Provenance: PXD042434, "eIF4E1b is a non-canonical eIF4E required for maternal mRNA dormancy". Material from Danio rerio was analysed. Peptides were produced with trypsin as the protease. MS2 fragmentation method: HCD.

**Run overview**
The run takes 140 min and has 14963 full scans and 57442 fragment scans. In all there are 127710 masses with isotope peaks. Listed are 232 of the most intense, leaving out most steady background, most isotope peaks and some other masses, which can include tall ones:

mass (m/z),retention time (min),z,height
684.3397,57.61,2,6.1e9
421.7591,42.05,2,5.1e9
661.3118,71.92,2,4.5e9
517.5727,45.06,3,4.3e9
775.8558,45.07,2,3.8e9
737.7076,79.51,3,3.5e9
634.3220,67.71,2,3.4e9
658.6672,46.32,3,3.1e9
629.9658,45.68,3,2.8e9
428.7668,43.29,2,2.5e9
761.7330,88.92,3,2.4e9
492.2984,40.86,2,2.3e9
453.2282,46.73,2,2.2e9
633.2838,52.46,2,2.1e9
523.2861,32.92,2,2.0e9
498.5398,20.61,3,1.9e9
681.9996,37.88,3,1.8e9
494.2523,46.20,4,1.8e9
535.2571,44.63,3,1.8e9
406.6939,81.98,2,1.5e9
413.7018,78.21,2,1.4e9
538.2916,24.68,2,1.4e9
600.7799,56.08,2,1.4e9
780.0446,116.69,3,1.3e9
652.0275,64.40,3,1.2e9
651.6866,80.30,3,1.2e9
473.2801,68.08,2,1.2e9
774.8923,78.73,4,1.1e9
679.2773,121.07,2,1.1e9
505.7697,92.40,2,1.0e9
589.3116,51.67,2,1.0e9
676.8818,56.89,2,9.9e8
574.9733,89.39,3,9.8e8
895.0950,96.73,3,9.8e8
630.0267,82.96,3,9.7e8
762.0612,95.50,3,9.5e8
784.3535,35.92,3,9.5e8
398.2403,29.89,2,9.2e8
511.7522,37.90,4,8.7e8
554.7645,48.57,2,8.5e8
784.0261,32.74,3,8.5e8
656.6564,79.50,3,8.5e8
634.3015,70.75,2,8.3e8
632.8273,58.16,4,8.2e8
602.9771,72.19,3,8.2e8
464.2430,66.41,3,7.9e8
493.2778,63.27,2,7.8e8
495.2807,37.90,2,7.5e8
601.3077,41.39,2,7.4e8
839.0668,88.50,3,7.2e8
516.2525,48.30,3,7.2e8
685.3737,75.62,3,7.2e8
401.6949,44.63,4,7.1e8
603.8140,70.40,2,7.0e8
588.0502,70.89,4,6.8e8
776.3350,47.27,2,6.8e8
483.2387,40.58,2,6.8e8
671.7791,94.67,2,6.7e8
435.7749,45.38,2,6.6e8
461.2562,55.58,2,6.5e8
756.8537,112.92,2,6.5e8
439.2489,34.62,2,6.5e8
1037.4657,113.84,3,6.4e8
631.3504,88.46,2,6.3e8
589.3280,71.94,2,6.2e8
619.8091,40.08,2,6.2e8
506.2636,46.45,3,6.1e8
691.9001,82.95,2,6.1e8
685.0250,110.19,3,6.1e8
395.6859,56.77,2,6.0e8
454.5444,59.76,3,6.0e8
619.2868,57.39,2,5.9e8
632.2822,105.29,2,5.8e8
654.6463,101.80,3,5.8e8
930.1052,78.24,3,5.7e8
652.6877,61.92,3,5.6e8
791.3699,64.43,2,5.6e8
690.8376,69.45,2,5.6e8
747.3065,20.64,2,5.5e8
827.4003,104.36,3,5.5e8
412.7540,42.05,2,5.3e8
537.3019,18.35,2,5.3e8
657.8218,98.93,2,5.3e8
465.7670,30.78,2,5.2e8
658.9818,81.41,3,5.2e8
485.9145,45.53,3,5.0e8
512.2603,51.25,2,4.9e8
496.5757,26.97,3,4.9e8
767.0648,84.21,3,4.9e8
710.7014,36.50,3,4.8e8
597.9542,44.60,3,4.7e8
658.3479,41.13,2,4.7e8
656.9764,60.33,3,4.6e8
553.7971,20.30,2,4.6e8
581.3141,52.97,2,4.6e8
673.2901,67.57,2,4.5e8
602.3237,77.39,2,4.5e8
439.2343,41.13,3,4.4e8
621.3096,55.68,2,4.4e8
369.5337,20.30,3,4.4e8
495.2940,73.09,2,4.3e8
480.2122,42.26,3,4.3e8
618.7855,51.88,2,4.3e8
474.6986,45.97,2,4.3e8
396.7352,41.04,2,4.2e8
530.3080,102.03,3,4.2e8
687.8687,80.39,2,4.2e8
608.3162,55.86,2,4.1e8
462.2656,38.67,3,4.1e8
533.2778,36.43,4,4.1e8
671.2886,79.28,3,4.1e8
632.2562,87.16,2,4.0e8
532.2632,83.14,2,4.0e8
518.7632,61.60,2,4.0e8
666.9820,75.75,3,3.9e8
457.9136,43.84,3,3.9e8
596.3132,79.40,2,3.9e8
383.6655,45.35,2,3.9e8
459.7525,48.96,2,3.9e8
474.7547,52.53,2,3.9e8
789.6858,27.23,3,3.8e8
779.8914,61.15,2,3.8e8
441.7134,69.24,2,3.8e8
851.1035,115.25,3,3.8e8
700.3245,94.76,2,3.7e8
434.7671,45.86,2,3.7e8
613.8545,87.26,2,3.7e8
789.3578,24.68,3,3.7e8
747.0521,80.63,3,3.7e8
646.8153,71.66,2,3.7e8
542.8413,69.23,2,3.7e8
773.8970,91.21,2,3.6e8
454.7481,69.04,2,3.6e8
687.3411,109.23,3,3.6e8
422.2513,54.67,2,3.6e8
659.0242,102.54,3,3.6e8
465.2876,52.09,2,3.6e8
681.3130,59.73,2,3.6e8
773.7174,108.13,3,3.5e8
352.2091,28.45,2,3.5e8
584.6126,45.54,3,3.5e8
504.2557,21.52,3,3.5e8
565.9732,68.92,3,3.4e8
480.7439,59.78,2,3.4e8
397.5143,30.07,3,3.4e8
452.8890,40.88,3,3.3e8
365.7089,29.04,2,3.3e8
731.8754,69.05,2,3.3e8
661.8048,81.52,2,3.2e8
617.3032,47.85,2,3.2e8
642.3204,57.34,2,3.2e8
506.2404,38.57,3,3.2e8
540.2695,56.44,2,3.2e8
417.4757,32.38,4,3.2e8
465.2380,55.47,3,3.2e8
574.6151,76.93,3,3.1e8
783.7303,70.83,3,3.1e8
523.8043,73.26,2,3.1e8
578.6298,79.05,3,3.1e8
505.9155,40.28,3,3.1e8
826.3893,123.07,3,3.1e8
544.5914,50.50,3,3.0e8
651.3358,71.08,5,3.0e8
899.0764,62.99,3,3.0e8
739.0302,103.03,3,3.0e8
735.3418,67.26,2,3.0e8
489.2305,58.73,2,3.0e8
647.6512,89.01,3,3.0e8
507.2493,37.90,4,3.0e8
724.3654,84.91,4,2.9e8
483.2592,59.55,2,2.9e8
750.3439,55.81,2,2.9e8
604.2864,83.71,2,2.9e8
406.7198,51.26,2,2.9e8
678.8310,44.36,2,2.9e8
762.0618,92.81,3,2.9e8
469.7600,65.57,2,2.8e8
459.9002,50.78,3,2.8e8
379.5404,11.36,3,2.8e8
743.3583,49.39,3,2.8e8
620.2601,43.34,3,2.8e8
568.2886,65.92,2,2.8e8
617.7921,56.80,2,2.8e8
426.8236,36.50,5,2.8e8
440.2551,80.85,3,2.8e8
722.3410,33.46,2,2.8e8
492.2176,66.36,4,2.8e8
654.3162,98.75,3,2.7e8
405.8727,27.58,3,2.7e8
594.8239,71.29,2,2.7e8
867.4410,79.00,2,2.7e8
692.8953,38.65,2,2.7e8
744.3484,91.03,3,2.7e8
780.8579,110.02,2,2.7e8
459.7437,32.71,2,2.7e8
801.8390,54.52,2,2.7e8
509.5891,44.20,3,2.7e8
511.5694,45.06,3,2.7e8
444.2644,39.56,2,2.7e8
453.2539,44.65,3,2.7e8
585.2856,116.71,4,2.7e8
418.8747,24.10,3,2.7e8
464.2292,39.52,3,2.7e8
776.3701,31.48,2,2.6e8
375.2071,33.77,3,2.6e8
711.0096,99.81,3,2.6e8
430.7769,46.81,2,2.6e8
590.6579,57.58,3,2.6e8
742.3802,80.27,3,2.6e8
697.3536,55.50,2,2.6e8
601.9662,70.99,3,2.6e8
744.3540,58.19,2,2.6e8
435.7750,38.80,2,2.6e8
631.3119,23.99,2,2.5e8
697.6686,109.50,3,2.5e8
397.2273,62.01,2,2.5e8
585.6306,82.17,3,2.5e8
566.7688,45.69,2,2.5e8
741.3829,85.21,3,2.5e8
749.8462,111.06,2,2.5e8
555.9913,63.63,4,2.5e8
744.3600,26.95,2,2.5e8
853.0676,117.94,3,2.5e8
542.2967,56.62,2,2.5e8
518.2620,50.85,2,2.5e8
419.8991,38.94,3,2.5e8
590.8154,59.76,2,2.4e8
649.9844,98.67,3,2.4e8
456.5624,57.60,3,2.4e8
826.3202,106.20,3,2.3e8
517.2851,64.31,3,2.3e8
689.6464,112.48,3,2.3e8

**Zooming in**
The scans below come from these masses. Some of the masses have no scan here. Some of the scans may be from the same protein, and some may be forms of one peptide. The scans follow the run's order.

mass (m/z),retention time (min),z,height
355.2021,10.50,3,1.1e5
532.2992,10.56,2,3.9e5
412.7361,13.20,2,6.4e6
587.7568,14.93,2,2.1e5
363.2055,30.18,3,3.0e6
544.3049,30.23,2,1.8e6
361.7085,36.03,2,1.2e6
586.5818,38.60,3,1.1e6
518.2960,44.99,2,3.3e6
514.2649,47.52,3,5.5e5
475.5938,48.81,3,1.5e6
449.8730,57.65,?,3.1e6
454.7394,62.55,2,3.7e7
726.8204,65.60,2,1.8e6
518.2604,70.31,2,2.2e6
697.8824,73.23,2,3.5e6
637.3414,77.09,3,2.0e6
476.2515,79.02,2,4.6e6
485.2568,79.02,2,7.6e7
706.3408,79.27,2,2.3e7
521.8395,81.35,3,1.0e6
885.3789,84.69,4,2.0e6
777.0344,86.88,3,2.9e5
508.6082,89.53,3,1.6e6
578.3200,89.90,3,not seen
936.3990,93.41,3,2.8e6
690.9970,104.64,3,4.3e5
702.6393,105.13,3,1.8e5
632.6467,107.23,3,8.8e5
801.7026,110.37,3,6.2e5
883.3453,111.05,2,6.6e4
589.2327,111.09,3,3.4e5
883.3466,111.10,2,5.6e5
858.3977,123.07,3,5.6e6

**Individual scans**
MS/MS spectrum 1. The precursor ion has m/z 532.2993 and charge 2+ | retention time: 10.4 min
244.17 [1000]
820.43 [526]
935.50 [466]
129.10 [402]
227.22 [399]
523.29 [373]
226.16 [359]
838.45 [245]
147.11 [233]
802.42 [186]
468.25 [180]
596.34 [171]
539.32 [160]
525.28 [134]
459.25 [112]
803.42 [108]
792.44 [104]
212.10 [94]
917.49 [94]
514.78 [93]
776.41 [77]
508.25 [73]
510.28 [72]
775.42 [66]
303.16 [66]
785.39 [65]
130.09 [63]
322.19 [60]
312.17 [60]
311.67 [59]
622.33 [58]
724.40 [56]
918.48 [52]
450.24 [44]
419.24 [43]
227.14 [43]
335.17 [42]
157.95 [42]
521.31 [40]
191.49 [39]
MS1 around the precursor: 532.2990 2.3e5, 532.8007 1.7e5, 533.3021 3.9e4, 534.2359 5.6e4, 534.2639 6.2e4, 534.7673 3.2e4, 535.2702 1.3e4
Fragment annotation:
129.10: y1-H2O
130.09: y1-NH3
147.11: y1
212.10: PN internal
226.16: b2
227.14: y2-NH3
244.17: y2
303.16: b6-NH3++
311.67: b6++
322.19: b3-H2O
450.24: b4-H2O
459.25: b9++
508.25: b5-NH3
521.31: y5-H2O
523.29: p-H2O++
525.28: b5
539.32: y5
596.34: y6
622.33: b6
724.40: y7
792.44: a8
802.42: b8-H2O
820.43: b8
838.45: y8
917.49: b9
918.48: y9-NH3
935.50: y9
Shortlist:
1. KPNQGPPTPK - very high, 99%
From: Heterogeneous nuclear ribonucleoprotein U (hnrnpub, Q5RHQ7)

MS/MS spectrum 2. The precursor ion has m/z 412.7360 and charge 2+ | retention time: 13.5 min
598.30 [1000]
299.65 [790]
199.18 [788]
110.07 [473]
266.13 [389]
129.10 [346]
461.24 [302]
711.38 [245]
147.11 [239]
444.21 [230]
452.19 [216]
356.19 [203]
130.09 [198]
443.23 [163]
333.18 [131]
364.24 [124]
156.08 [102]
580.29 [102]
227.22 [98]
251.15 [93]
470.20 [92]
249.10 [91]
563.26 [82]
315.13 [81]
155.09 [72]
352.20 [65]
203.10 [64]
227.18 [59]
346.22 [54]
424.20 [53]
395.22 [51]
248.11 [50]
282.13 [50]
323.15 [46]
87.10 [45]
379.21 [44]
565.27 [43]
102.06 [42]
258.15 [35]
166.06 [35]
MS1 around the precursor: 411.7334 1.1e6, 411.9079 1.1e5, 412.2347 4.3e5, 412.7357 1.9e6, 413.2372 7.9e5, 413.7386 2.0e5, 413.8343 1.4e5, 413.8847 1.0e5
Fragment annotation:
102.06: imm E
110.07: imm H
129.10: y1-H2O
130.09: y1-NH3
147.11: y1
199.18: a2
227.18: b2
251.15: LH internal
266.13: HQ internal
299.65: y5++
315.13: QEG internal
333.18: y3
346.22: b3-H2O
356.19: y6++
364.24: b3
379.21: LHQ internal
443.23: y4-H2O
444.21: y4-NH3
452.19: HQEG internal
461.24: y4
580.29: y5-H2O
598.30: y5
711.38: y6
Shortlist:
1. ILHQEGK - very high, 98%
From: Phosphoinositide-3-kinase, regulatory subunit 3A (gamma) (pik3r3a, A0A0R4IUJ2)

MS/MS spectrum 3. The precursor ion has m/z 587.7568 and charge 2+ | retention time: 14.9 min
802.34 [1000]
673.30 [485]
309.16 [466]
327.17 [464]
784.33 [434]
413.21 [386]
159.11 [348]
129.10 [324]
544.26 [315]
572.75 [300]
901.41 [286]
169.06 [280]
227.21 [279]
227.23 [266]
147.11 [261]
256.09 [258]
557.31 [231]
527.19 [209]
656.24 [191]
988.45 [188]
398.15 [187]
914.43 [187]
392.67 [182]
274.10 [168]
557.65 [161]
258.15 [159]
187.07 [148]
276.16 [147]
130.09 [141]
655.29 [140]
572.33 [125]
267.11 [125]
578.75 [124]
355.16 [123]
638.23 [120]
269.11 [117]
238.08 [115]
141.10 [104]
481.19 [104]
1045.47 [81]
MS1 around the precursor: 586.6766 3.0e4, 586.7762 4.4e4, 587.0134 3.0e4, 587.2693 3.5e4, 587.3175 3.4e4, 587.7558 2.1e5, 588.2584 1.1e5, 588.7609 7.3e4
Fragment annotation:
129.10: y1-H2O
130.09: y1-NH3
147.11: y1
169.06: b2-H2O
187.07: b2
256.09: b3-H2O
258.15: y2-H2O
267.11: HE internal
269.11: MH internal
274.10: b3
276.16: y2
355.16: b4-H2O
392.67: y6-H2O++
398.15: EMH internal
413.21: y3
527.19: EEMH internal
544.26: y4
578.75: p-H2O++
655.29: y5-H2O
673.30: y5
784.33: y6-H2O
802.34: y6
901.41: y7
988.45: y8
1045.47: y9
Shortlist:
1. EGSVEEMHEK - very high, 99%
From: Large ribosomal subunit protein uL23m (mrpl23, Q6IQS9)

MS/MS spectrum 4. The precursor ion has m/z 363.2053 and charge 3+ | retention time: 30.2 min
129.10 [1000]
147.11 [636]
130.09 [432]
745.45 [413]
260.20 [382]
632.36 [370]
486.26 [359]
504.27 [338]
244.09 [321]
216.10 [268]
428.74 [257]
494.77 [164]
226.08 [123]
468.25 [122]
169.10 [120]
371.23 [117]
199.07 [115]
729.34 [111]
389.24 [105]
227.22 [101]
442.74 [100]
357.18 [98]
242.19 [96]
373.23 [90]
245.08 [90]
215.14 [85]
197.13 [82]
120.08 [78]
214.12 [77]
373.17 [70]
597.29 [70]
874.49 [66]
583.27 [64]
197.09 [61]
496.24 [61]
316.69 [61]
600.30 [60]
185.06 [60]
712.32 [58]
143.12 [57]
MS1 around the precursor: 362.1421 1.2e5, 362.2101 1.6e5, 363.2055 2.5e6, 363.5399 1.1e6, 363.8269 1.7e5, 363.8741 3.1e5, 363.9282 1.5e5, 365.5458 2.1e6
Fragment annotation:
129.10: y1-H2O
130.09: y1-NH3
147.11: y1
197.09: b2-NH3
214.12: b2
216.10: NE-CO internal
226.08: NE-H2O internal
242.19: y2-H2O
244.09: NE internal
245.08: DE internal
260.20: y2
316.69: y5++
357.18: NEL internal
371.23: y3-H2O
373.17: KDE internal
373.23: y6++
389.24: y3
428.74: y7-H2O++
486.26: y4-H2O
494.77: y8++
504.27: y4
632.36: y5
745.45: y6
874.49: y7
Shortlist:
1. VNELKDELK - very high, 99%
From: Heterogeneous nuclear ribonucleoprotein U (hnrnpub, Q5RHQ7)

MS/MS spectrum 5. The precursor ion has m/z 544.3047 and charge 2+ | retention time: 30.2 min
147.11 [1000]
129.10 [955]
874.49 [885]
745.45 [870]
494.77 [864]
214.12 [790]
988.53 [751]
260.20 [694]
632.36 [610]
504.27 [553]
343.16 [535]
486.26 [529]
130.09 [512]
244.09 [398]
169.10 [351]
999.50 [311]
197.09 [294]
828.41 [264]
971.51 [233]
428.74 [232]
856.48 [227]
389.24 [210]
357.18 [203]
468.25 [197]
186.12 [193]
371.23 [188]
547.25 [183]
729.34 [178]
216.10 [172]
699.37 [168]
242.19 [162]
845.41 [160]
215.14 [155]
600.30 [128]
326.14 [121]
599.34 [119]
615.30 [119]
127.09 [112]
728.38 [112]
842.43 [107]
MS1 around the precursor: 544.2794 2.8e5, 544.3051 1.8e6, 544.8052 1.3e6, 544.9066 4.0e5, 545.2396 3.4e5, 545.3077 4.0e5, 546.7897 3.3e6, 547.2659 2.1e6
Same neutral mass as scan 4, at another charge and at about the same time. Shared peaks include scan 4's y1, y2, y3, y4, y5, y6, y7 and y8++.
Fragment annotation:
129.10: y1-H2O
130.09: y1-NH3
147.11: y1
186.12: a2
197.09: b2-NH3
214.12: b2
216.10: NE-CO internal
242.19: y2-H2O
244.09: NE internal
260.20: y2
326.14: b3-NH3
343.16: b3
357.18: NEL internal
371.23: y3-H2O
389.24: y3
428.74: y7-H2O++
486.26: y4-H2O
494.77: y8++
504.27: y4
632.36: y5
699.37: b6
745.45: y6
828.41: b7
856.48: y7-H2O
874.49: y7
971.51: y8-NH3
988.53: y8
Shortlist:
1. VNELKDELK - very high, 99%
From: Heterogeneous nuclear ribonucleoprotein U (hnrnpub, Q5RHQ7)

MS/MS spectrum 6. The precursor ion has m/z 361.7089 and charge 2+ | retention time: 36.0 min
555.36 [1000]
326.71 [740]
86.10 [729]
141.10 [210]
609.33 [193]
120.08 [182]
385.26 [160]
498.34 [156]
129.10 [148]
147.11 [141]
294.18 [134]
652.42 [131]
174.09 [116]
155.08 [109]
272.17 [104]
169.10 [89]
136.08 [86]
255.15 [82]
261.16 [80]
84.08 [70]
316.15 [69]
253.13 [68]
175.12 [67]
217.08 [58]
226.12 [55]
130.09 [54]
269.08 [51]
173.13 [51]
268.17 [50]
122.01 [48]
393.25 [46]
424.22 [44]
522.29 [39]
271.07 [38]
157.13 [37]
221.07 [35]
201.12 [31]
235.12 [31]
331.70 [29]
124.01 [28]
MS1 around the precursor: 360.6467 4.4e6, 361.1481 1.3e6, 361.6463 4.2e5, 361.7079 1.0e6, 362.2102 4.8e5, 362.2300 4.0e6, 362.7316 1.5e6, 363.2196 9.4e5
Fragment annotation: nothing assigned
Shortlist: no confident match

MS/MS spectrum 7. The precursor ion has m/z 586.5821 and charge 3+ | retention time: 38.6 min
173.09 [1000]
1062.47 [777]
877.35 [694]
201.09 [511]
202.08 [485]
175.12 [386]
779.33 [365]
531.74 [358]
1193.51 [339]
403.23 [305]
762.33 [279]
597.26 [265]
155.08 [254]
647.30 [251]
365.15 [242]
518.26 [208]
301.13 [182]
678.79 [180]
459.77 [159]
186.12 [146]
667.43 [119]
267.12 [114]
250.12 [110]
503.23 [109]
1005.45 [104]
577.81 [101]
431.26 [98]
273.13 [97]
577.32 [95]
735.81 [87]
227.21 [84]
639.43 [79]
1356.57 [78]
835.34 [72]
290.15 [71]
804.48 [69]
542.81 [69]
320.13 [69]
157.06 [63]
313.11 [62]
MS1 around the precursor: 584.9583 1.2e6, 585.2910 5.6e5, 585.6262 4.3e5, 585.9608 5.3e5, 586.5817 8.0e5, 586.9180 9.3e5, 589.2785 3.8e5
Fragment annotation:
173.09: a2
175.12: y1
186.12: GK internal
201.09: b2
202.08: SN internal
290.15: y2
365.15: SNY internal
403.23: y3
503.23: y8++
518.26: y4
531.74: y9++
597.26: y10++
647.30: y5
678.79: y11++
735.81: y12++
762.33: y6
779.33: y13++
835.34: y14-NH3++
877.35: y7
1005.45: y8
1062.47: y9
1193.51: y10
1356.57: y11
Shortlist:
1. AESNYMGKDDEDLDR - very high, 99%
From: Tetraspanin (tspan6, Q7SXT2)

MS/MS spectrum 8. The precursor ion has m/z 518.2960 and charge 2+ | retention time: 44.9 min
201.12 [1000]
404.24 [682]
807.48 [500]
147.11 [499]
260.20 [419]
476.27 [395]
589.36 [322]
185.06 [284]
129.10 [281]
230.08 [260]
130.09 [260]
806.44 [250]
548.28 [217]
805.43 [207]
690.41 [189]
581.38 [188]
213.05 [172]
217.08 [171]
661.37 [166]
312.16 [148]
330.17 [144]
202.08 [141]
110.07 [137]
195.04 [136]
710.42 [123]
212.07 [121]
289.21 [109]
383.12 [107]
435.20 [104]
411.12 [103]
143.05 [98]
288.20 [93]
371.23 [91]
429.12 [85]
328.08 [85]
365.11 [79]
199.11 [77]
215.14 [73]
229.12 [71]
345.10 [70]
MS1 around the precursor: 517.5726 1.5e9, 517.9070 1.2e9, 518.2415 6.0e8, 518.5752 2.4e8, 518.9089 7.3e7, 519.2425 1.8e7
Fragment annotation:
110.07: imm H
129.10: y1-H2O
130.09: y1-NH3
147.11: y1
201.12: a2
229.12: b2
260.20: y2
404.24: y7++
435.20: PEHA internal
548.28: PEHAL internal
581.38: y5
661.37: PEHALL internal
710.42: y6
807.48: y7
Shortlist:
1. DIPEHALLK - very high, 99%
From: Heterogeneous nuclear ribonucleoprotein U (hnrnpub, Q5RHQ7)
Likely also present: DNDTLSEIK (2+, m/z 517.75): b2 230.08, b3 345.10, y4 476.27, y5 589.36, y6 690.41, y7 805.43

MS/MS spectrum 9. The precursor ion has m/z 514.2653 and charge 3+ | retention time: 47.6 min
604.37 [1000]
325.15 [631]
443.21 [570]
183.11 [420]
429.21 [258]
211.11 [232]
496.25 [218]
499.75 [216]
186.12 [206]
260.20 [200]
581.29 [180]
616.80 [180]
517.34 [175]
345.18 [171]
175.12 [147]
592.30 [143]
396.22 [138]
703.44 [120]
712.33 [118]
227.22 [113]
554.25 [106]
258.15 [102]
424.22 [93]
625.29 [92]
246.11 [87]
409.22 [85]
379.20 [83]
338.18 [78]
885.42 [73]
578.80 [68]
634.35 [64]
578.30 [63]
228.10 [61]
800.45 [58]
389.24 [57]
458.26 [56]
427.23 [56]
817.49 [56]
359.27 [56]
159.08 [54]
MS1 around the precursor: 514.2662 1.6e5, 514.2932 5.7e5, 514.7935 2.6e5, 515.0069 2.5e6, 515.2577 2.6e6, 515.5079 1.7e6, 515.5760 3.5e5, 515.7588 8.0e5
Fragment annotation:
159.08: b2
246.11: a3
258.15: y2-H2O
389.24: y3
634.35: y11++
Shortlist:
1. ASDGAMQHQLLLEK - low, 60%
From: DNA-directed RNA polymerase (polrmt, A0A0R4ILV6), if the peptide is right
Likely also present: RHEMPPHIYAISESAYR (4+, m/z 515.01): y1 175.12, y2 338.18, y3 409.22, y4 496.25, b4 554.25, y5 625.29, y6 712.33, b7 885.42

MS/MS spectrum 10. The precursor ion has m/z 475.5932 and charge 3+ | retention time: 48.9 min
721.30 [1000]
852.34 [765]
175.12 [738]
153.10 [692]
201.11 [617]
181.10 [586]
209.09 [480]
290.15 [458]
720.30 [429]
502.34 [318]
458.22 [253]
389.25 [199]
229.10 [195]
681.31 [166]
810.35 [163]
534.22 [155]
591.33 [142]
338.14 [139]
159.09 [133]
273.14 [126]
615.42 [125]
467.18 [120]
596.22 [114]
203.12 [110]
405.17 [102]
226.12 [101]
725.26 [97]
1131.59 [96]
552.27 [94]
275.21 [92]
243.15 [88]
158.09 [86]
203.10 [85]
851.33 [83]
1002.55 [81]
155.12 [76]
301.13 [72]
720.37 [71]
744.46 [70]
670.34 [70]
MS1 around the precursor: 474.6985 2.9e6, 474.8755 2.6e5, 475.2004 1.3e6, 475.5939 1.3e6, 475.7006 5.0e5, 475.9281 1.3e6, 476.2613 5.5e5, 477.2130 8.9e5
Fragment annotation:
275.21: y2
389.25: y3
502.34: y4
552.27: b5
615.42: y5
681.31: b6
744.46: y6
810.35: b7
1002.55: y8
1131.59: y9
Shortlist:
1. LT[-18.0106]PEEEEILNKK - very low, 35%
From: Small ribosomal subunit protein eS8 (rps8, P62247), if the peptide is right

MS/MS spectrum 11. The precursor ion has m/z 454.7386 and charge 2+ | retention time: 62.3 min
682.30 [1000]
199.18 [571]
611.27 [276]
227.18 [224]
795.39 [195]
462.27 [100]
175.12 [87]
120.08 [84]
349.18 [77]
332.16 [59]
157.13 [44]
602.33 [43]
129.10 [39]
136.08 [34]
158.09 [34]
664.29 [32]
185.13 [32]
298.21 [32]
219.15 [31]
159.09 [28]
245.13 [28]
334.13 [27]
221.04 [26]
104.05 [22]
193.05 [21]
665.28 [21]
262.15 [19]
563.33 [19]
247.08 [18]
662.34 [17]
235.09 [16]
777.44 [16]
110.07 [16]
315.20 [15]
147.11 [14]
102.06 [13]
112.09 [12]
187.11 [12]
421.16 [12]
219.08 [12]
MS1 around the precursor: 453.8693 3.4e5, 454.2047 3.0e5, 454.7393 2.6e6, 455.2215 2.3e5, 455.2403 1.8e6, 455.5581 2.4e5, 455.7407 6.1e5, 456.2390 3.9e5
Fragment annotation:
112.09: imm R-NH3
157.13: LA-CO internal
158.09: y1-NH3
175.12: y1
185.13: LA internal
193.05: AC[+45.9877]-CO internal
199.18: a2
221.04: AC[+45.9877] internal
227.18: b2
245.13: y2-NH3
262.15: y2
298.21: b3
332.16: y3-NH3
334.13: LAC[+45.9877] internal
349.18: y3
421.16: AC[+45.9877]IS internal
462.27: y4
611.27: y5
664.29: y6-H2O
665.28: y6-NH3
682.30: y6
795.39: y7
Shortlist:
1. LLAC[+45.9877]ISSR - high, 90%
From: Small ribosomal subunit protein eS8 (rps8, P62247)

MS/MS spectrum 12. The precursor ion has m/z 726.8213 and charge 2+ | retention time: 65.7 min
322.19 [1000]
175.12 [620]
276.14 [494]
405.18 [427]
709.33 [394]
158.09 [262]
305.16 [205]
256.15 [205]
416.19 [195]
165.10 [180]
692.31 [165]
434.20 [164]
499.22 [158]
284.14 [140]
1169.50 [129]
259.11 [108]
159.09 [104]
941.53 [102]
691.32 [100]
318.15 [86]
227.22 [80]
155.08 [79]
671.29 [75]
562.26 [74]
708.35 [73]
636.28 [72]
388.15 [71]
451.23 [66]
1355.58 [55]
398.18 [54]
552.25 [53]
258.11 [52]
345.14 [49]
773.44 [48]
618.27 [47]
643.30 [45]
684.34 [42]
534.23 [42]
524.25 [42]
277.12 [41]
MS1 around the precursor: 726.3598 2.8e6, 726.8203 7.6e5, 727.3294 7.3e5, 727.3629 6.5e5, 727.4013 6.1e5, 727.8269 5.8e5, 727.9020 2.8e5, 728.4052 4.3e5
Fragment annotation:
159.09: imm W
256.15: a2
284.14: b2
345.14: y2
398.18: b3
499.22: y4
636.28: y5
1169.50: y9
1355.58: y10
Shortlist:
1. PWNQQYHPGYY - high, 90%
From: Heterogeneous nuclear ribonucleoprotein U (hnrnpub, Q5RHQ7)

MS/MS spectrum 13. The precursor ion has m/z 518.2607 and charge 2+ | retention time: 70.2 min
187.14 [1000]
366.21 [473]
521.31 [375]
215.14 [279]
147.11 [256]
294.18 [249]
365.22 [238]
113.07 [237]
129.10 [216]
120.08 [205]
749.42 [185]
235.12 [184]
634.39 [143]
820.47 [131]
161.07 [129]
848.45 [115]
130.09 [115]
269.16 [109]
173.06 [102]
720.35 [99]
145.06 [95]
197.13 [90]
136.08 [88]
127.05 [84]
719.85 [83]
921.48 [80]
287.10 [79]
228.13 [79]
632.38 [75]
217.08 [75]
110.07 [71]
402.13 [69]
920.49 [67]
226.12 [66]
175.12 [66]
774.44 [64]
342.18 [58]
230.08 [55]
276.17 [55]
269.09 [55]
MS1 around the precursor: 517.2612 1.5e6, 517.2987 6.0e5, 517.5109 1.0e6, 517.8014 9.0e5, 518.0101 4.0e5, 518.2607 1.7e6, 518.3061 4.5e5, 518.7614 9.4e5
Fragment annotation:
120.08: imm F
129.10: y1-H2O
130.09: y1-NH3
145.06: a2
147.11: y1
173.06: b2
228.13: GVA internal
230.08: ND internal
269.09: b3-H2O
276.17: y2-H2O
287.10: b3
294.18: y2
365.22: y3
402.13: b4
521.31: y5
634.39: y6
749.42: y7
920.49: y9
Shortlist:
1. N[+0.9840]GNDLGVAFK - very high, 99%
From: Heterogeneous nuclear ribonucleoprotein U (hnrnpub, Q5RHQ7)

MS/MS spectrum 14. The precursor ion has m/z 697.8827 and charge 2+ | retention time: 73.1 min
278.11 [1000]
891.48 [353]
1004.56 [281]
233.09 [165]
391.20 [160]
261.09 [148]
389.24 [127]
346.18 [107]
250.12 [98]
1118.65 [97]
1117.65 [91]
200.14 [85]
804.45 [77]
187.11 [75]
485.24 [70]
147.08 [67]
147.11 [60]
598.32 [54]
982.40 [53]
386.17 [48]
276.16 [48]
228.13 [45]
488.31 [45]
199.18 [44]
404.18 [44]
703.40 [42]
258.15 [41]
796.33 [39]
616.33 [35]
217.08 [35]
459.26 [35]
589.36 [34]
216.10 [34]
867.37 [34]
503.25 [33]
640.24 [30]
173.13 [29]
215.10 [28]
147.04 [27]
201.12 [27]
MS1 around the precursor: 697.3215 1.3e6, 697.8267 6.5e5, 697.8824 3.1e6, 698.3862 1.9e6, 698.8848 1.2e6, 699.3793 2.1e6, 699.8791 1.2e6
Fragment annotation:
147.11: y1
173.13: LS-CO internal
200.14: NI-CO internal
201.12: LS internal
216.10: TN internal
228.13: NI internal
250.12: a2
258.15: y2-H2O
261.09: b2-NH3
276.16: y2
278.11: b2
389.24: y3
391.20: b3
404.18: STNT internal
488.31: y4
589.36: y5
703.40: y6
804.45: y7
891.48: y8
1004.56: y9
1117.65: y10
1118.65: y10 iso1
Shortlist:
1. YNILSTNTVLEK - very high, 99%
From: Heterogeneous nuclear ribonucleoprotein U (hnrnpub, Q5RHQ7)

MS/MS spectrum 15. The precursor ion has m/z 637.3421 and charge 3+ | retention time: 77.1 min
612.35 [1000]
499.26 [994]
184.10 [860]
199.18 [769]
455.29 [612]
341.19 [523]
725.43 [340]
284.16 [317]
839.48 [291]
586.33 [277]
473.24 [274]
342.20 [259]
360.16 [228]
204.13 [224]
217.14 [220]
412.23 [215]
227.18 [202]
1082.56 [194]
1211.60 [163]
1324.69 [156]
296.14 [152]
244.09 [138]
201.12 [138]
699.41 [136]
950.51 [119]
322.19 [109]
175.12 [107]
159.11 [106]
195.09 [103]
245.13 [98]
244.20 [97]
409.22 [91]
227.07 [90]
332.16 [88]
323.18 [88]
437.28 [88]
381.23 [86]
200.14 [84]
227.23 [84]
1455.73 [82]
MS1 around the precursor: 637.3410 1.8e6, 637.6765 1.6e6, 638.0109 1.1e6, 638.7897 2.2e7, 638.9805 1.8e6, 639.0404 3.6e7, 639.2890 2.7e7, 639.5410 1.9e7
Fragment annotation: nothing assigned
Shortlist: unassigned

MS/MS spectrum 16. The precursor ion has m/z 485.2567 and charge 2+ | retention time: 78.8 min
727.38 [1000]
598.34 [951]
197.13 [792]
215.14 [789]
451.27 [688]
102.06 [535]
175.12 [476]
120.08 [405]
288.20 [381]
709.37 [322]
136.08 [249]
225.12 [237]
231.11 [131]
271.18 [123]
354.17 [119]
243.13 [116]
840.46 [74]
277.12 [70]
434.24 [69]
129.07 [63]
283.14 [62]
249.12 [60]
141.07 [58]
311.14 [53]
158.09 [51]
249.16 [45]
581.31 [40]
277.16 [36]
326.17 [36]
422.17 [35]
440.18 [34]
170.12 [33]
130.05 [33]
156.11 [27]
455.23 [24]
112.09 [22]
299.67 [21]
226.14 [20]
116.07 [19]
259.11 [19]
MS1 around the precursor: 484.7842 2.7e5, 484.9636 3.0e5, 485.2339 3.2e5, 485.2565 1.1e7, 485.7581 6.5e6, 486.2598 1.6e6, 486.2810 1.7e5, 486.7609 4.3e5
Fragment annotation:
102.06: a1
112.09: imm R-NH3
120.08: imm F
136.08: imm Y
158.09: y1-NH3
175.12: y1
215.14: a2
225.12: b2-H2O
243.13: b2
249.12: EF-CO internal
249.16: YL-CO internal
259.11: EF-H2O internal
271.18: y2-NH3
277.12: EF internal
277.16: YL internal
283.14: FY-CO internal
288.20: y2
299.67: y4++
311.14: FY internal
354.17: b3-H2O
422.17: EFY-H2O internal
434.24: y3-NH3
440.18: EFY internal
451.27: y3
581.31: y4-NH3
598.34: y4
709.37: y5-H2O
727.38: y5
840.46: y6
Shortlist:
1. ELEFYLR - very high, 99%
From: Small ribosomal subunit protein eS8 (rps8, P62247)

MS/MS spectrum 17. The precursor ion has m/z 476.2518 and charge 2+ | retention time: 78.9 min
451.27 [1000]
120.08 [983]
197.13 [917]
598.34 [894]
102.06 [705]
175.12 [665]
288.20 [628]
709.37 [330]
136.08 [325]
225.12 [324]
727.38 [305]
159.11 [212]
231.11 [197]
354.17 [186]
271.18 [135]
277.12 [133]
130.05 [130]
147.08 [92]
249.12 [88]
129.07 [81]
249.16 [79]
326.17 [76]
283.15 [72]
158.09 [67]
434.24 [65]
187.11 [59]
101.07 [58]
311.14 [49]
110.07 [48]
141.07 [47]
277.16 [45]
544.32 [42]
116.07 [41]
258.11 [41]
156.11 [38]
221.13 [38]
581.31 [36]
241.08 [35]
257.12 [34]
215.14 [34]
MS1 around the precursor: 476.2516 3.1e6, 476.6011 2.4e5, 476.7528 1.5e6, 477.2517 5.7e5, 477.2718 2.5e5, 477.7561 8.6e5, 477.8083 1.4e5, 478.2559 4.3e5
Compared with scan 16, the neutral mass is about 18.01 Da lighter. Shared peaks include scan 16's y1, y2, y3, y4 and y5. Shifted by that mass: that scan's b2 to 225.12.
Fragment annotation:
102.06: imm E
120.08: imm F
136.08: imm Y
158.09: y1-NH3
175.12: y1
197.13: a2
225.12: b2
249.12: EF-CO internal
249.16: YL-CO internal
271.18: y2-NH3
277.12: EF internal
277.16: YL internal
283.15: FY-CO internal
288.20: y2
311.14: FY internal
326.17: a3
354.17: b3
434.24: y3-NH3
451.27: y3
581.31: y4-NH3
598.34: y4
709.37: y5-H2O
727.38: y5
Shortlist:
1. E[-18.0106]LEFYLR - moderate, 80%
2. ELE[-18.0106]FYLR - very low, 5%
From: Small ribosomal subunit protein eS8 (rps8, P62247)

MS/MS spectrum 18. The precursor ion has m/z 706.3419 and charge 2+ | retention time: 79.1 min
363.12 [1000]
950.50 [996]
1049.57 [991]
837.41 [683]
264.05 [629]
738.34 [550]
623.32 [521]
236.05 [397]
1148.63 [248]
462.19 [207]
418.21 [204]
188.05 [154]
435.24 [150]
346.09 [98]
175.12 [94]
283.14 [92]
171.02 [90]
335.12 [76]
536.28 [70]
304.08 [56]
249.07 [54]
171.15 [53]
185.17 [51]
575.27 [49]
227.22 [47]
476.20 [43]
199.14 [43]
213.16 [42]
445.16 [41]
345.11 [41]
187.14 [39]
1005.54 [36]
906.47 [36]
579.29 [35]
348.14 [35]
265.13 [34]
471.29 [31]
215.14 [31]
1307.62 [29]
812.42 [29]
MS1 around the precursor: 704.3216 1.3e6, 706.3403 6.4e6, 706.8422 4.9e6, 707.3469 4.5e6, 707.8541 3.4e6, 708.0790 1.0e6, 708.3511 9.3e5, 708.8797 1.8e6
Fragment annotation:
171.15: VV-CO internal
175.12: y1
185.17: VL-CO internal
199.14: VV internal
213.16: VL internal
236.05: a2
249.07: C[+45.9877]V internal
264.05: b2
335.12: a3
345.11: b3-H2O
346.09: b3-NH3
348.14: C[+45.9877]VV internal
363.12: b3
418.21: y3-NH3
435.24: y3
445.16: b4-NH3
462.19: b4
536.28: y4
575.27: b5
623.32: y5
738.34: y6
837.41: y7
950.50: y8
1049.57: y9
1148.63: y10
Shortlist:
1. NC[+45.9877]VVLVDSTPYR - high, 90%
From: Small ribosomal subunit protein eS8 (rps8, P62247)

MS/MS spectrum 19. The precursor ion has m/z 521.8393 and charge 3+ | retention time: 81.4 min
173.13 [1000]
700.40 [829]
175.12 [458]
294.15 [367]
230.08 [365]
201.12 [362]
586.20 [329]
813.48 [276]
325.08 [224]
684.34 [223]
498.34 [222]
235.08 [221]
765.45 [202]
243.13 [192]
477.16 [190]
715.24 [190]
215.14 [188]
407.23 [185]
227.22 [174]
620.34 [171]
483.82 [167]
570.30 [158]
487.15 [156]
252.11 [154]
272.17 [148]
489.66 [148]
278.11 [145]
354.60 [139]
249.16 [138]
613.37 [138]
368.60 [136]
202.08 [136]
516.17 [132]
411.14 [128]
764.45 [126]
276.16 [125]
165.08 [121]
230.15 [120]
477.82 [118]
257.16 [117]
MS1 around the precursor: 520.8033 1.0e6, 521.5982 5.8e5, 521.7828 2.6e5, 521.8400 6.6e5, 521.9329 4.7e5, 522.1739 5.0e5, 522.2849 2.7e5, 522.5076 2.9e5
Fragment annotation: nothing assigned
Shortlist: no confident match

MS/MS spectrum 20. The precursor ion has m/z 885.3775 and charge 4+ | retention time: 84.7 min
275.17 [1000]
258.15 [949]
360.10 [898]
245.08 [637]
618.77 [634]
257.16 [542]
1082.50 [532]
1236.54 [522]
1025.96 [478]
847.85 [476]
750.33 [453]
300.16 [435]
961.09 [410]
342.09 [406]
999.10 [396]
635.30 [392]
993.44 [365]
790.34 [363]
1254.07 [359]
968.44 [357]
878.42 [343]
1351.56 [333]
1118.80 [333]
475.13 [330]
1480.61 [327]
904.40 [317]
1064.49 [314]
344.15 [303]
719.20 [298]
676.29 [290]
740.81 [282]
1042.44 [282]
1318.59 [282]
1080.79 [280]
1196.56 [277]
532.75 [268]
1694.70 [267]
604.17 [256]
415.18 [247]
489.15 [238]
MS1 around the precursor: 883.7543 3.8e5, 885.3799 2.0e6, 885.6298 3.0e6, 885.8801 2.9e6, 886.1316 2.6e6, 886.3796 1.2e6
Fragment annotation:
245.08: DE internal
257.16: y2-H2O
258.15: y2-NH3
275.17: y2
300.16: b3
342.09: DDE-H2O internal
344.15: LDD internal
360.10: DDE internal
415.18: b4
475.13: DDED internal
489.15: EDDE internal
532.75: y10++
618.77: y12++
635.30: y6
676.29: y13++
740.81: y14++
750.33: y7
790.34: y15++
847.85: y16++
878.42: y8
904.40: y17++
968.44: y18++
999.10: y27+++
1025.96: y19++
1064.49: y10
1082.50: y20++
1118.80: y30+++
1196.56: y22++
1236.54: y12
1254.07: y23++
1318.59: y24++
1351.56: y13
1480.61: y14
1694.70: y16
Shortlist:
1. ALDDEDDEEDDIIDKIDVEDGDADKDSSADQK - very high, 99%
From: Heterogeneous nuclear ribonucleoprotein U (hnrnpub, Q5RHQ7)

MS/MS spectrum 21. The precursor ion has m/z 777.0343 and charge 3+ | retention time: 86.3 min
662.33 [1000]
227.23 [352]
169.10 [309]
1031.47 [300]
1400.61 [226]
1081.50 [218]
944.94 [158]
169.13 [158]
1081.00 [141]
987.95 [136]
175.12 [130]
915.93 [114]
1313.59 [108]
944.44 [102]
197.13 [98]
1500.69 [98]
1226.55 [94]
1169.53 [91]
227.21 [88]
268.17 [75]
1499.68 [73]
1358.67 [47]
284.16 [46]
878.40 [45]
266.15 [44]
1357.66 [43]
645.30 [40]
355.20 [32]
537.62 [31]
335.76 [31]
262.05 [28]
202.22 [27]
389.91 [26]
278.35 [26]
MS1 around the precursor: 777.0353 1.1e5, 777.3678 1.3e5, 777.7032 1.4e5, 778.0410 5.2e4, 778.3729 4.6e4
Fragment annotation:
169.10: b2
169.13: PV-CO internal
175.12: y1
197.13: PV internal
266.15: PVS-H2O internal
268.17: b3
284.16: PVS internal
355.20: b4
645.30: y6-NH3
662.33: y6
878.40: y8
915.93: y16++
944.44: y17++
944.94: y17++ iso1
987.95: y18++
1031.47: y19++
1081.00: y20++
1081.50: y20++ iso1
1357.66: y12
1358.67: y12 iso1
Shortlist:
1. APVSSGPAC[+45.9877]RPPWVTDPGFADR - high, 90%
From: PDZ and LIM domain protein 7 (pdlim7, Q6P7E4)

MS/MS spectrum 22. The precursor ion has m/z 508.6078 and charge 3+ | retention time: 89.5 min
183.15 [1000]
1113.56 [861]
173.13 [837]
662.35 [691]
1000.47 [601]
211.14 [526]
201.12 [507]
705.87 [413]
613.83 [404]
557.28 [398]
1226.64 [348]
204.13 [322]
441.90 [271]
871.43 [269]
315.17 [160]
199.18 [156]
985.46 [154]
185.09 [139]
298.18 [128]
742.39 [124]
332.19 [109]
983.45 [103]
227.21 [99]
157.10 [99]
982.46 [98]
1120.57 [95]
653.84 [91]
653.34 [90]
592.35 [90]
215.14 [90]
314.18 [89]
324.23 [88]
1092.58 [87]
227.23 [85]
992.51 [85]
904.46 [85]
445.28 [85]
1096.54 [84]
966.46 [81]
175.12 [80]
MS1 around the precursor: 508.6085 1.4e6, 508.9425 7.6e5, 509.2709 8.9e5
Fragment annotation:
157.10: SP-CO internal
173.13: a2
183.15: PL-CO internal
185.09: SP internal
201.12: b2
204.13: y2
211.14: PL internal
298.18: b3
314.18: y3-H2O
315.17: y3-NH3
324.23: PLL internal
332.19: y3
441.90: y11+++
445.28: y4
557.28: y9++
592.35: y5
613.83: y10++
653.34: y11-H2O++
653.84: y11-NH3++
662.35: y11++
705.87: y12++
871.43: y7
982.46: y8-H2O
983.45: y8-NH3
1000.47: y8
1096.54: y9-NH3
1113.56: y9
1226.64: y10
Shortlist:
1. ISPLLEEQFLQGK with a sodium ion in place of a proton (+21.982 Da) (unlocalised) - high, 90%
From: Small ribosomal subunit protein eS8 (rps8, P62247)

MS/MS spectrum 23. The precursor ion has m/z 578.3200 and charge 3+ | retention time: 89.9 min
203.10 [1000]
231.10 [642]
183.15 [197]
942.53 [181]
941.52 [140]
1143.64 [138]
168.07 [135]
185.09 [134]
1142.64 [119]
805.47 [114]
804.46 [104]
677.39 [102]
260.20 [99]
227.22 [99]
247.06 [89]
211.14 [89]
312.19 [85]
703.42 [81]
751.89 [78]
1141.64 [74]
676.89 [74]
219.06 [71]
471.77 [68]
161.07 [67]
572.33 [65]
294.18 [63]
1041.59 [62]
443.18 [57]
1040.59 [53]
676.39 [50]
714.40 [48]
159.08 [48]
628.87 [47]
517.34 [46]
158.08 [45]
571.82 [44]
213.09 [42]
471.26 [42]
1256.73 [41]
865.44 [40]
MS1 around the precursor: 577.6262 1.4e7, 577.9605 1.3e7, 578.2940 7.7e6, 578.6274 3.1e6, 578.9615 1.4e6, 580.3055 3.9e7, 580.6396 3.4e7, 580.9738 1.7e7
Fragment annotation:
161.07: a2
260.20: y2
572.33: y10-H2O++
714.40: y6
1143.64: y10-H2O
Shortlist:
1. GMGLVNTAFKPEDLLK - low, 50%
From: Amidophosphoribosyltransferase (ppat, A6H8S4), if the peptide is right

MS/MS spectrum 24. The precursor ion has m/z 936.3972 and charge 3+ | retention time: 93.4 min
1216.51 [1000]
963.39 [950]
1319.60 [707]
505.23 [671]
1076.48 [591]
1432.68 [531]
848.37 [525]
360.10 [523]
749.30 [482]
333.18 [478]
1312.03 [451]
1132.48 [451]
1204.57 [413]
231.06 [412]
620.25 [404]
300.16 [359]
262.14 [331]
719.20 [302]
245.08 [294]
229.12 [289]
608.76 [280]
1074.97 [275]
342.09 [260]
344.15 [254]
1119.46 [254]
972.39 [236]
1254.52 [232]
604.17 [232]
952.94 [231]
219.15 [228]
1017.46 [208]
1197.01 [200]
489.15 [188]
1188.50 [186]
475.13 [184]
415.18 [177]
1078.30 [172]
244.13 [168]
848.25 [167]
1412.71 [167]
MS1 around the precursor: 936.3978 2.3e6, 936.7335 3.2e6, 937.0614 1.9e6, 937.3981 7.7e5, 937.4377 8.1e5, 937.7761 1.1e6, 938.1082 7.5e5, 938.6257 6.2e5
Relative to scan 20, the neutral mass is about 731.31 Da lighter. The peaks in common include that scan's b3 and b4. Shifted by that mass: that scan's y10 to 333.18 (y3 here), y12 to 505.23 (y5 here), y13 to 620.25 (y6 here), y14 to 749.30 (y7 here), y16 to 963.39 (y9 here).
Fragment annotation:
229.12: LD internal
231.06: DD internal
244.13: y2-H2O
245.08: DE internal
262.14: y2
300.16: b3
333.18: y3
342.09: DDE-H2O internal
344.15: LDD internal
360.10: DDE internal
415.18: b4
475.13: DDED internal
489.15: EDDE internal
505.23: y5
620.25: y6
749.30: y7
848.37: y8
952.94: y17++
963.39: y9
1017.46: y18++
1074.97: y19++
1076.48: y10
1132.48: y20++
1188.50: y21-NH3++
1197.01: y21++
1204.57: y11
1254.52: y22++
1312.03: y23++
1319.60: y12
1432.68: y13
Shortlist:
1. ALDDEDDEEDDIIDKIDVEDGDADK - very high, 99%
From: Heterogeneous nuclear ribonucleoprotein U (hnrnpub, Q5RHQ7)

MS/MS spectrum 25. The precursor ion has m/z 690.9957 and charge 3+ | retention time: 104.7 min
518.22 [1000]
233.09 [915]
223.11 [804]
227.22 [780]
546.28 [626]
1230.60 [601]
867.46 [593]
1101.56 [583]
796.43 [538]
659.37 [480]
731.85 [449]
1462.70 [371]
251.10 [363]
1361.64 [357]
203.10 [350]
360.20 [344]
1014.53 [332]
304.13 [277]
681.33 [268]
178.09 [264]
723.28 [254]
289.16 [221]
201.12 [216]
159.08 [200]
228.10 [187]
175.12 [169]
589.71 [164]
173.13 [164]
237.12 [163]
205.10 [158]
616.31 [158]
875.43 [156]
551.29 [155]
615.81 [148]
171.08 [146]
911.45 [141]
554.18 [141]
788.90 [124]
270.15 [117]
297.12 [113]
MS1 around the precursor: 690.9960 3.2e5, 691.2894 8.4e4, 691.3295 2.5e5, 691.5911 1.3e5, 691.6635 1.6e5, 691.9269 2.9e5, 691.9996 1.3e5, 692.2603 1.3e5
Fragment annotation:
159.08: SA internal
173.13: SL-CO internal
175.12: y1
201.12: SL internal
223.11: a2
233.09: b2-H2O
251.10: b2
289.16: y3
304.13: b3-H2O
360.20: y4
546.28: y5
551.29: y10++
615.81: y11++
616.31: y11++ iso1
659.37: y6
681.33: y12++
731.85: y13++
796.43: y7
867.46: y8
875.43: y16++
1014.53: y9
1101.56: y10
1230.60: y11
1361.64: y12
1462.70: y13
Shortlist:
1. YSASSLTMESFAHLWAGGR - very high, 99%
From: Heterogeneous nuclear ribonucleoprotein U (hnrnpub, Q5RHQ7)

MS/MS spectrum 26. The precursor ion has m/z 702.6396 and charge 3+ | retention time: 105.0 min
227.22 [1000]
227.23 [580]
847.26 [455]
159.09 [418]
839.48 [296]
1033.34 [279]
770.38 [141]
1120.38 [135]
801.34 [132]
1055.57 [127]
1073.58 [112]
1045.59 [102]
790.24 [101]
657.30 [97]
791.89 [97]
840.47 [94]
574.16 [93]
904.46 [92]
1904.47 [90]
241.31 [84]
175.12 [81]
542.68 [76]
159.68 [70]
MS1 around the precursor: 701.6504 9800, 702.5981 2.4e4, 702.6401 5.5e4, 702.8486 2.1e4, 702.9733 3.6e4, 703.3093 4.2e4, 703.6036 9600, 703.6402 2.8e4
Fragment annotation:
159.09: imm W
175.12: y1
574.16: y4
790.24: y6
839.48: b8
847.26: y7
1033.34: y8
1045.59: a10
1055.57: b10-H2O
1073.58: b10
1120.38: y9
Shortlist:
1. ALRLDVGNFSWGSEC[+45.9877]C[+45.9877]TR - high, 90%
From: Small ribosomal subunit protein eS8 (rps8, P62247)

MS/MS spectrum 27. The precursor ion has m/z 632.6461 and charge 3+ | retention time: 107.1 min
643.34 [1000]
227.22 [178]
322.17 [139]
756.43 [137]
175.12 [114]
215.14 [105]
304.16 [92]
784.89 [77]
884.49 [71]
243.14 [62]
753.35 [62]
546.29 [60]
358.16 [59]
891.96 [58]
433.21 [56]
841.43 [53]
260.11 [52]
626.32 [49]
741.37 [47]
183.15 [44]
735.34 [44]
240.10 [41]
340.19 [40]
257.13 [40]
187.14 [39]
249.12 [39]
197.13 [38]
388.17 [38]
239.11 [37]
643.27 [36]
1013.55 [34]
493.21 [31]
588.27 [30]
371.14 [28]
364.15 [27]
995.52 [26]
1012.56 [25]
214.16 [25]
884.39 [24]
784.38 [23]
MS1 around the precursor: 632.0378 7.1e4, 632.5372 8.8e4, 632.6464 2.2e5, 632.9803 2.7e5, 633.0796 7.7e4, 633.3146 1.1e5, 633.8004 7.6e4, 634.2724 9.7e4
Fragment annotation:
175.12: y1
215.14: a2
243.14: b2
249.12: FT internal
257.13: QQ internal
260.11: MQ internal
304.16: y2
322.17: y5++
340.19: PLE internal
358.16: b3
364.15: DFT internal
388.17: MQQ internal
433.21: y3
546.29: y4
588.27: b5-H2O
626.32: y5-NH3
643.34: y5
735.34: b6-H2O
753.35: b6
756.43: y6
884.39: b7
884.49: y7
995.52: y8-NH3
Shortlist:
1. LEDFTFMQQIPLEER - very high, 99%
From: Heterogeneous nuclear ribonucleoprotein U (hnrnpub, Q5RHQ7)

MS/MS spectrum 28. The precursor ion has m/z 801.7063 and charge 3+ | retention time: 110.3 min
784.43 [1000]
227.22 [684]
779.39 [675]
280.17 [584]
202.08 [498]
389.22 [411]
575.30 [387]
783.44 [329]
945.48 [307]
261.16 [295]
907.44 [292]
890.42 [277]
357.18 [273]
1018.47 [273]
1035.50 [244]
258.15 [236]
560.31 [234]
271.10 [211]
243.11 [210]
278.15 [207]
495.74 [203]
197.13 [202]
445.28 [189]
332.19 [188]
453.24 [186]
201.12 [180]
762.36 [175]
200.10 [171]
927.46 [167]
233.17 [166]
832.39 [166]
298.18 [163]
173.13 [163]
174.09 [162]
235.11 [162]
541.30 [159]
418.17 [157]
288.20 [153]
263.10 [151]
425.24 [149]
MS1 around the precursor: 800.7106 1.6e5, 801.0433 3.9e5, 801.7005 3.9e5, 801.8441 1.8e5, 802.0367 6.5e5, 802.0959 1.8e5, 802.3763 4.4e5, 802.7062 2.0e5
Fragment annotation:
174.09: a2
202.08: b2
258.15: y2-NH3
271.10: b3-H2O
389.22: y3
418.17: b4-H2O
575.30: y4
762.36: y6-NH3
779.39: y6
890.42: y7-NH3
907.44: y7
1018.47: y8-NH3
1035.50: y8
Shortlist:
1. NSSFAQAFNQSWQQGFWNQK - high, 90%
From: Heterogeneous nuclear ribonucleoprotein U (hnrnpub, Q5RHQ7)

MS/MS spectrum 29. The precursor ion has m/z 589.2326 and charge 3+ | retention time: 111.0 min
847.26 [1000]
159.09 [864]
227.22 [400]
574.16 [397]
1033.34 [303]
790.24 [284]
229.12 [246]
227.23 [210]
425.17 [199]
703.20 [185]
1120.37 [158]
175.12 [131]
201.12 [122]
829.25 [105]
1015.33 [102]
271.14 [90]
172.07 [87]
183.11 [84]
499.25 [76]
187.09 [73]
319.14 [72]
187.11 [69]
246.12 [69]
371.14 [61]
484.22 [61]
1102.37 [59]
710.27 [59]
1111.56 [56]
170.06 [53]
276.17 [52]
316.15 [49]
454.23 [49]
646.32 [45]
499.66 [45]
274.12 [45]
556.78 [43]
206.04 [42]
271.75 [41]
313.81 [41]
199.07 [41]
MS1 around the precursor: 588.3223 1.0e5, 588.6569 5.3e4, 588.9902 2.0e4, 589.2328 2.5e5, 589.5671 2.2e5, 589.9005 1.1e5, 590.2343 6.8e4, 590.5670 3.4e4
Relative to scan 26, the neutral mass is about 340.22 Da lighter. Shared peaks include scan 26's y1, y4, y6, y7, y8 and y9. Shifted by that mass: that scan's b8 to 499.25 (b5 here).
Fragment annotation:
159.09: imm W
172.07: GN internal
175.12: y1
201.12: a2
229.12: b2
246.12: SW-CO internal
271.14: VGN internal
274.12: SW internal
276.17: y2
319.14: GNF internal
425.17: y3
499.25: b5
574.16: y4
646.32: b6
703.20: y5
790.24: y6
829.25: y7-H2O
847.26: y7
1015.33: y8-H2O
1033.34: y8
1102.37: y9-H2O
1120.37: y9
Shortlist:
1. LDVGNFSWGSEC[+45.9877]C[+45.9877]TR - high, 90%
From: Small ribosomal subunit protein eS8 (rps8, P62247)

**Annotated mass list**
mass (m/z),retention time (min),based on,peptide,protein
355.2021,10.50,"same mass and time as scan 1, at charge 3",KPNQGPPTPK,hnrnpub
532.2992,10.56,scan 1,KPNQGPPTPK,hnrnpub
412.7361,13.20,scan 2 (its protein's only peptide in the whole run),ILHQEGK,pik3r3a (rests on one peptide)
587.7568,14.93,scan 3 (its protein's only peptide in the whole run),EGSVEEMHEK,mrpl23 (rests on one peptide)
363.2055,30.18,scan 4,VNELKDELK,hnrnpub
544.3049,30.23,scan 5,VNELKDELK,hnrnpub
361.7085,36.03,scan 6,unlabelled,-
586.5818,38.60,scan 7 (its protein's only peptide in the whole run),AESNYMGKDDEDLDR,tspan6 (rests on one peptide)
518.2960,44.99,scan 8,DIPEHALLK,hnrnpub
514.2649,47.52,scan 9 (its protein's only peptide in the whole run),ASDGAMQHQLLLEK (uncertain),"polrmt, if the peptide is right (rests on one peptide)"
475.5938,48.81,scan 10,LT[-18.0106]PEEEEILNKK (only a guess),"rps8, if the peptide is right"
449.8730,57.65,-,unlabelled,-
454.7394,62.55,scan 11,LLAC[+45.9877]ISSR,rps8
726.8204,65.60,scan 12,PWNQQYHPGYY,hnrnpub
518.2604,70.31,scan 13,N[+0.9840]GNDLGVAFK,hnrnpub
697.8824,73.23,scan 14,YNILSTNTVLEK,hnrnpub
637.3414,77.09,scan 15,unlabelled,-
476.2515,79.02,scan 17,E[-18.0106]LEFYLR (site uncertain),rps8
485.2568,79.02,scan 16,ELEFYLR,rps8
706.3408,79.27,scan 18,NC[+45.9877]VVLVDSTPYR,rps8
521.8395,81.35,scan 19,unlabelled,-
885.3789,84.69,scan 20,ALDDEDDEEDDIIDKIDVEDGDADKDSSADQK,hnrnpub
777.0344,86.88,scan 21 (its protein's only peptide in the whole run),APVSSGPAC[+45.9877]RPPWVTDPGFADR,pdlim7 (rests on one peptide)
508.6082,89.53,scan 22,"ISPLLEEQFLQGK plus a sodium ion in place of a proton (+21.982 Da), site not determined",rps8
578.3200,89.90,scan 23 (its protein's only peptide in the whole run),GMGLVNTAFKPEDLLK (only a guess),"ppat, if the peptide is right (rests on one peptide)"
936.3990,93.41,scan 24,ALDDEDDEEDDIIDKIDVEDGDADK,hnrnpub
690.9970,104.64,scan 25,YSASSLTMESFAHLWAGGR,hnrnpub
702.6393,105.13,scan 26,ALRLDVGNFSWGSEC[+45.9877]C[+45.9877]TR,rps8
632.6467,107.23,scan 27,LEDFTFMQQIPLEER,hnrnpub
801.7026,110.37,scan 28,NSSFAQAFNQSWQQGFWNQK,hnrnpub
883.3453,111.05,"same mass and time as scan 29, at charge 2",LDVGNFSWGSEC[+45.9877]C[+45.9877]TR,rps8
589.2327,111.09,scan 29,LDVGNFSWGSEC[+45.9877]C[+45.9877]TR,rps8
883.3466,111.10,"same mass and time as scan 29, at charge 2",LDVGNFSWGSEC[+45.9877]C[+45.9877]TR,rps8
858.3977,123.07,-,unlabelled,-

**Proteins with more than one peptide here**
- Scans 1, 4, 5, 8, 12, 13, 14, 20, 24, 25, 27 and 28: 11 peptides of Heterogeneous nuclear ribonucleoprotein U (hnrnpub, Q5RHQ7). These scans cover residues 11-19, 127-158, 223-241, 341-350, 387-401, 442-453, 544-552, 599-608 and 766-796 of its 796 residues.
- Scans 11, 16, 17, 18, 22, 26 and 29: 6 peptides of Small ribosomal subunit protein eS8 (rps8, P62247). These scans cover residues 57-74, 99-110, 158-178 and 194-200 of its 208 residues. Scan 10 may belong here too.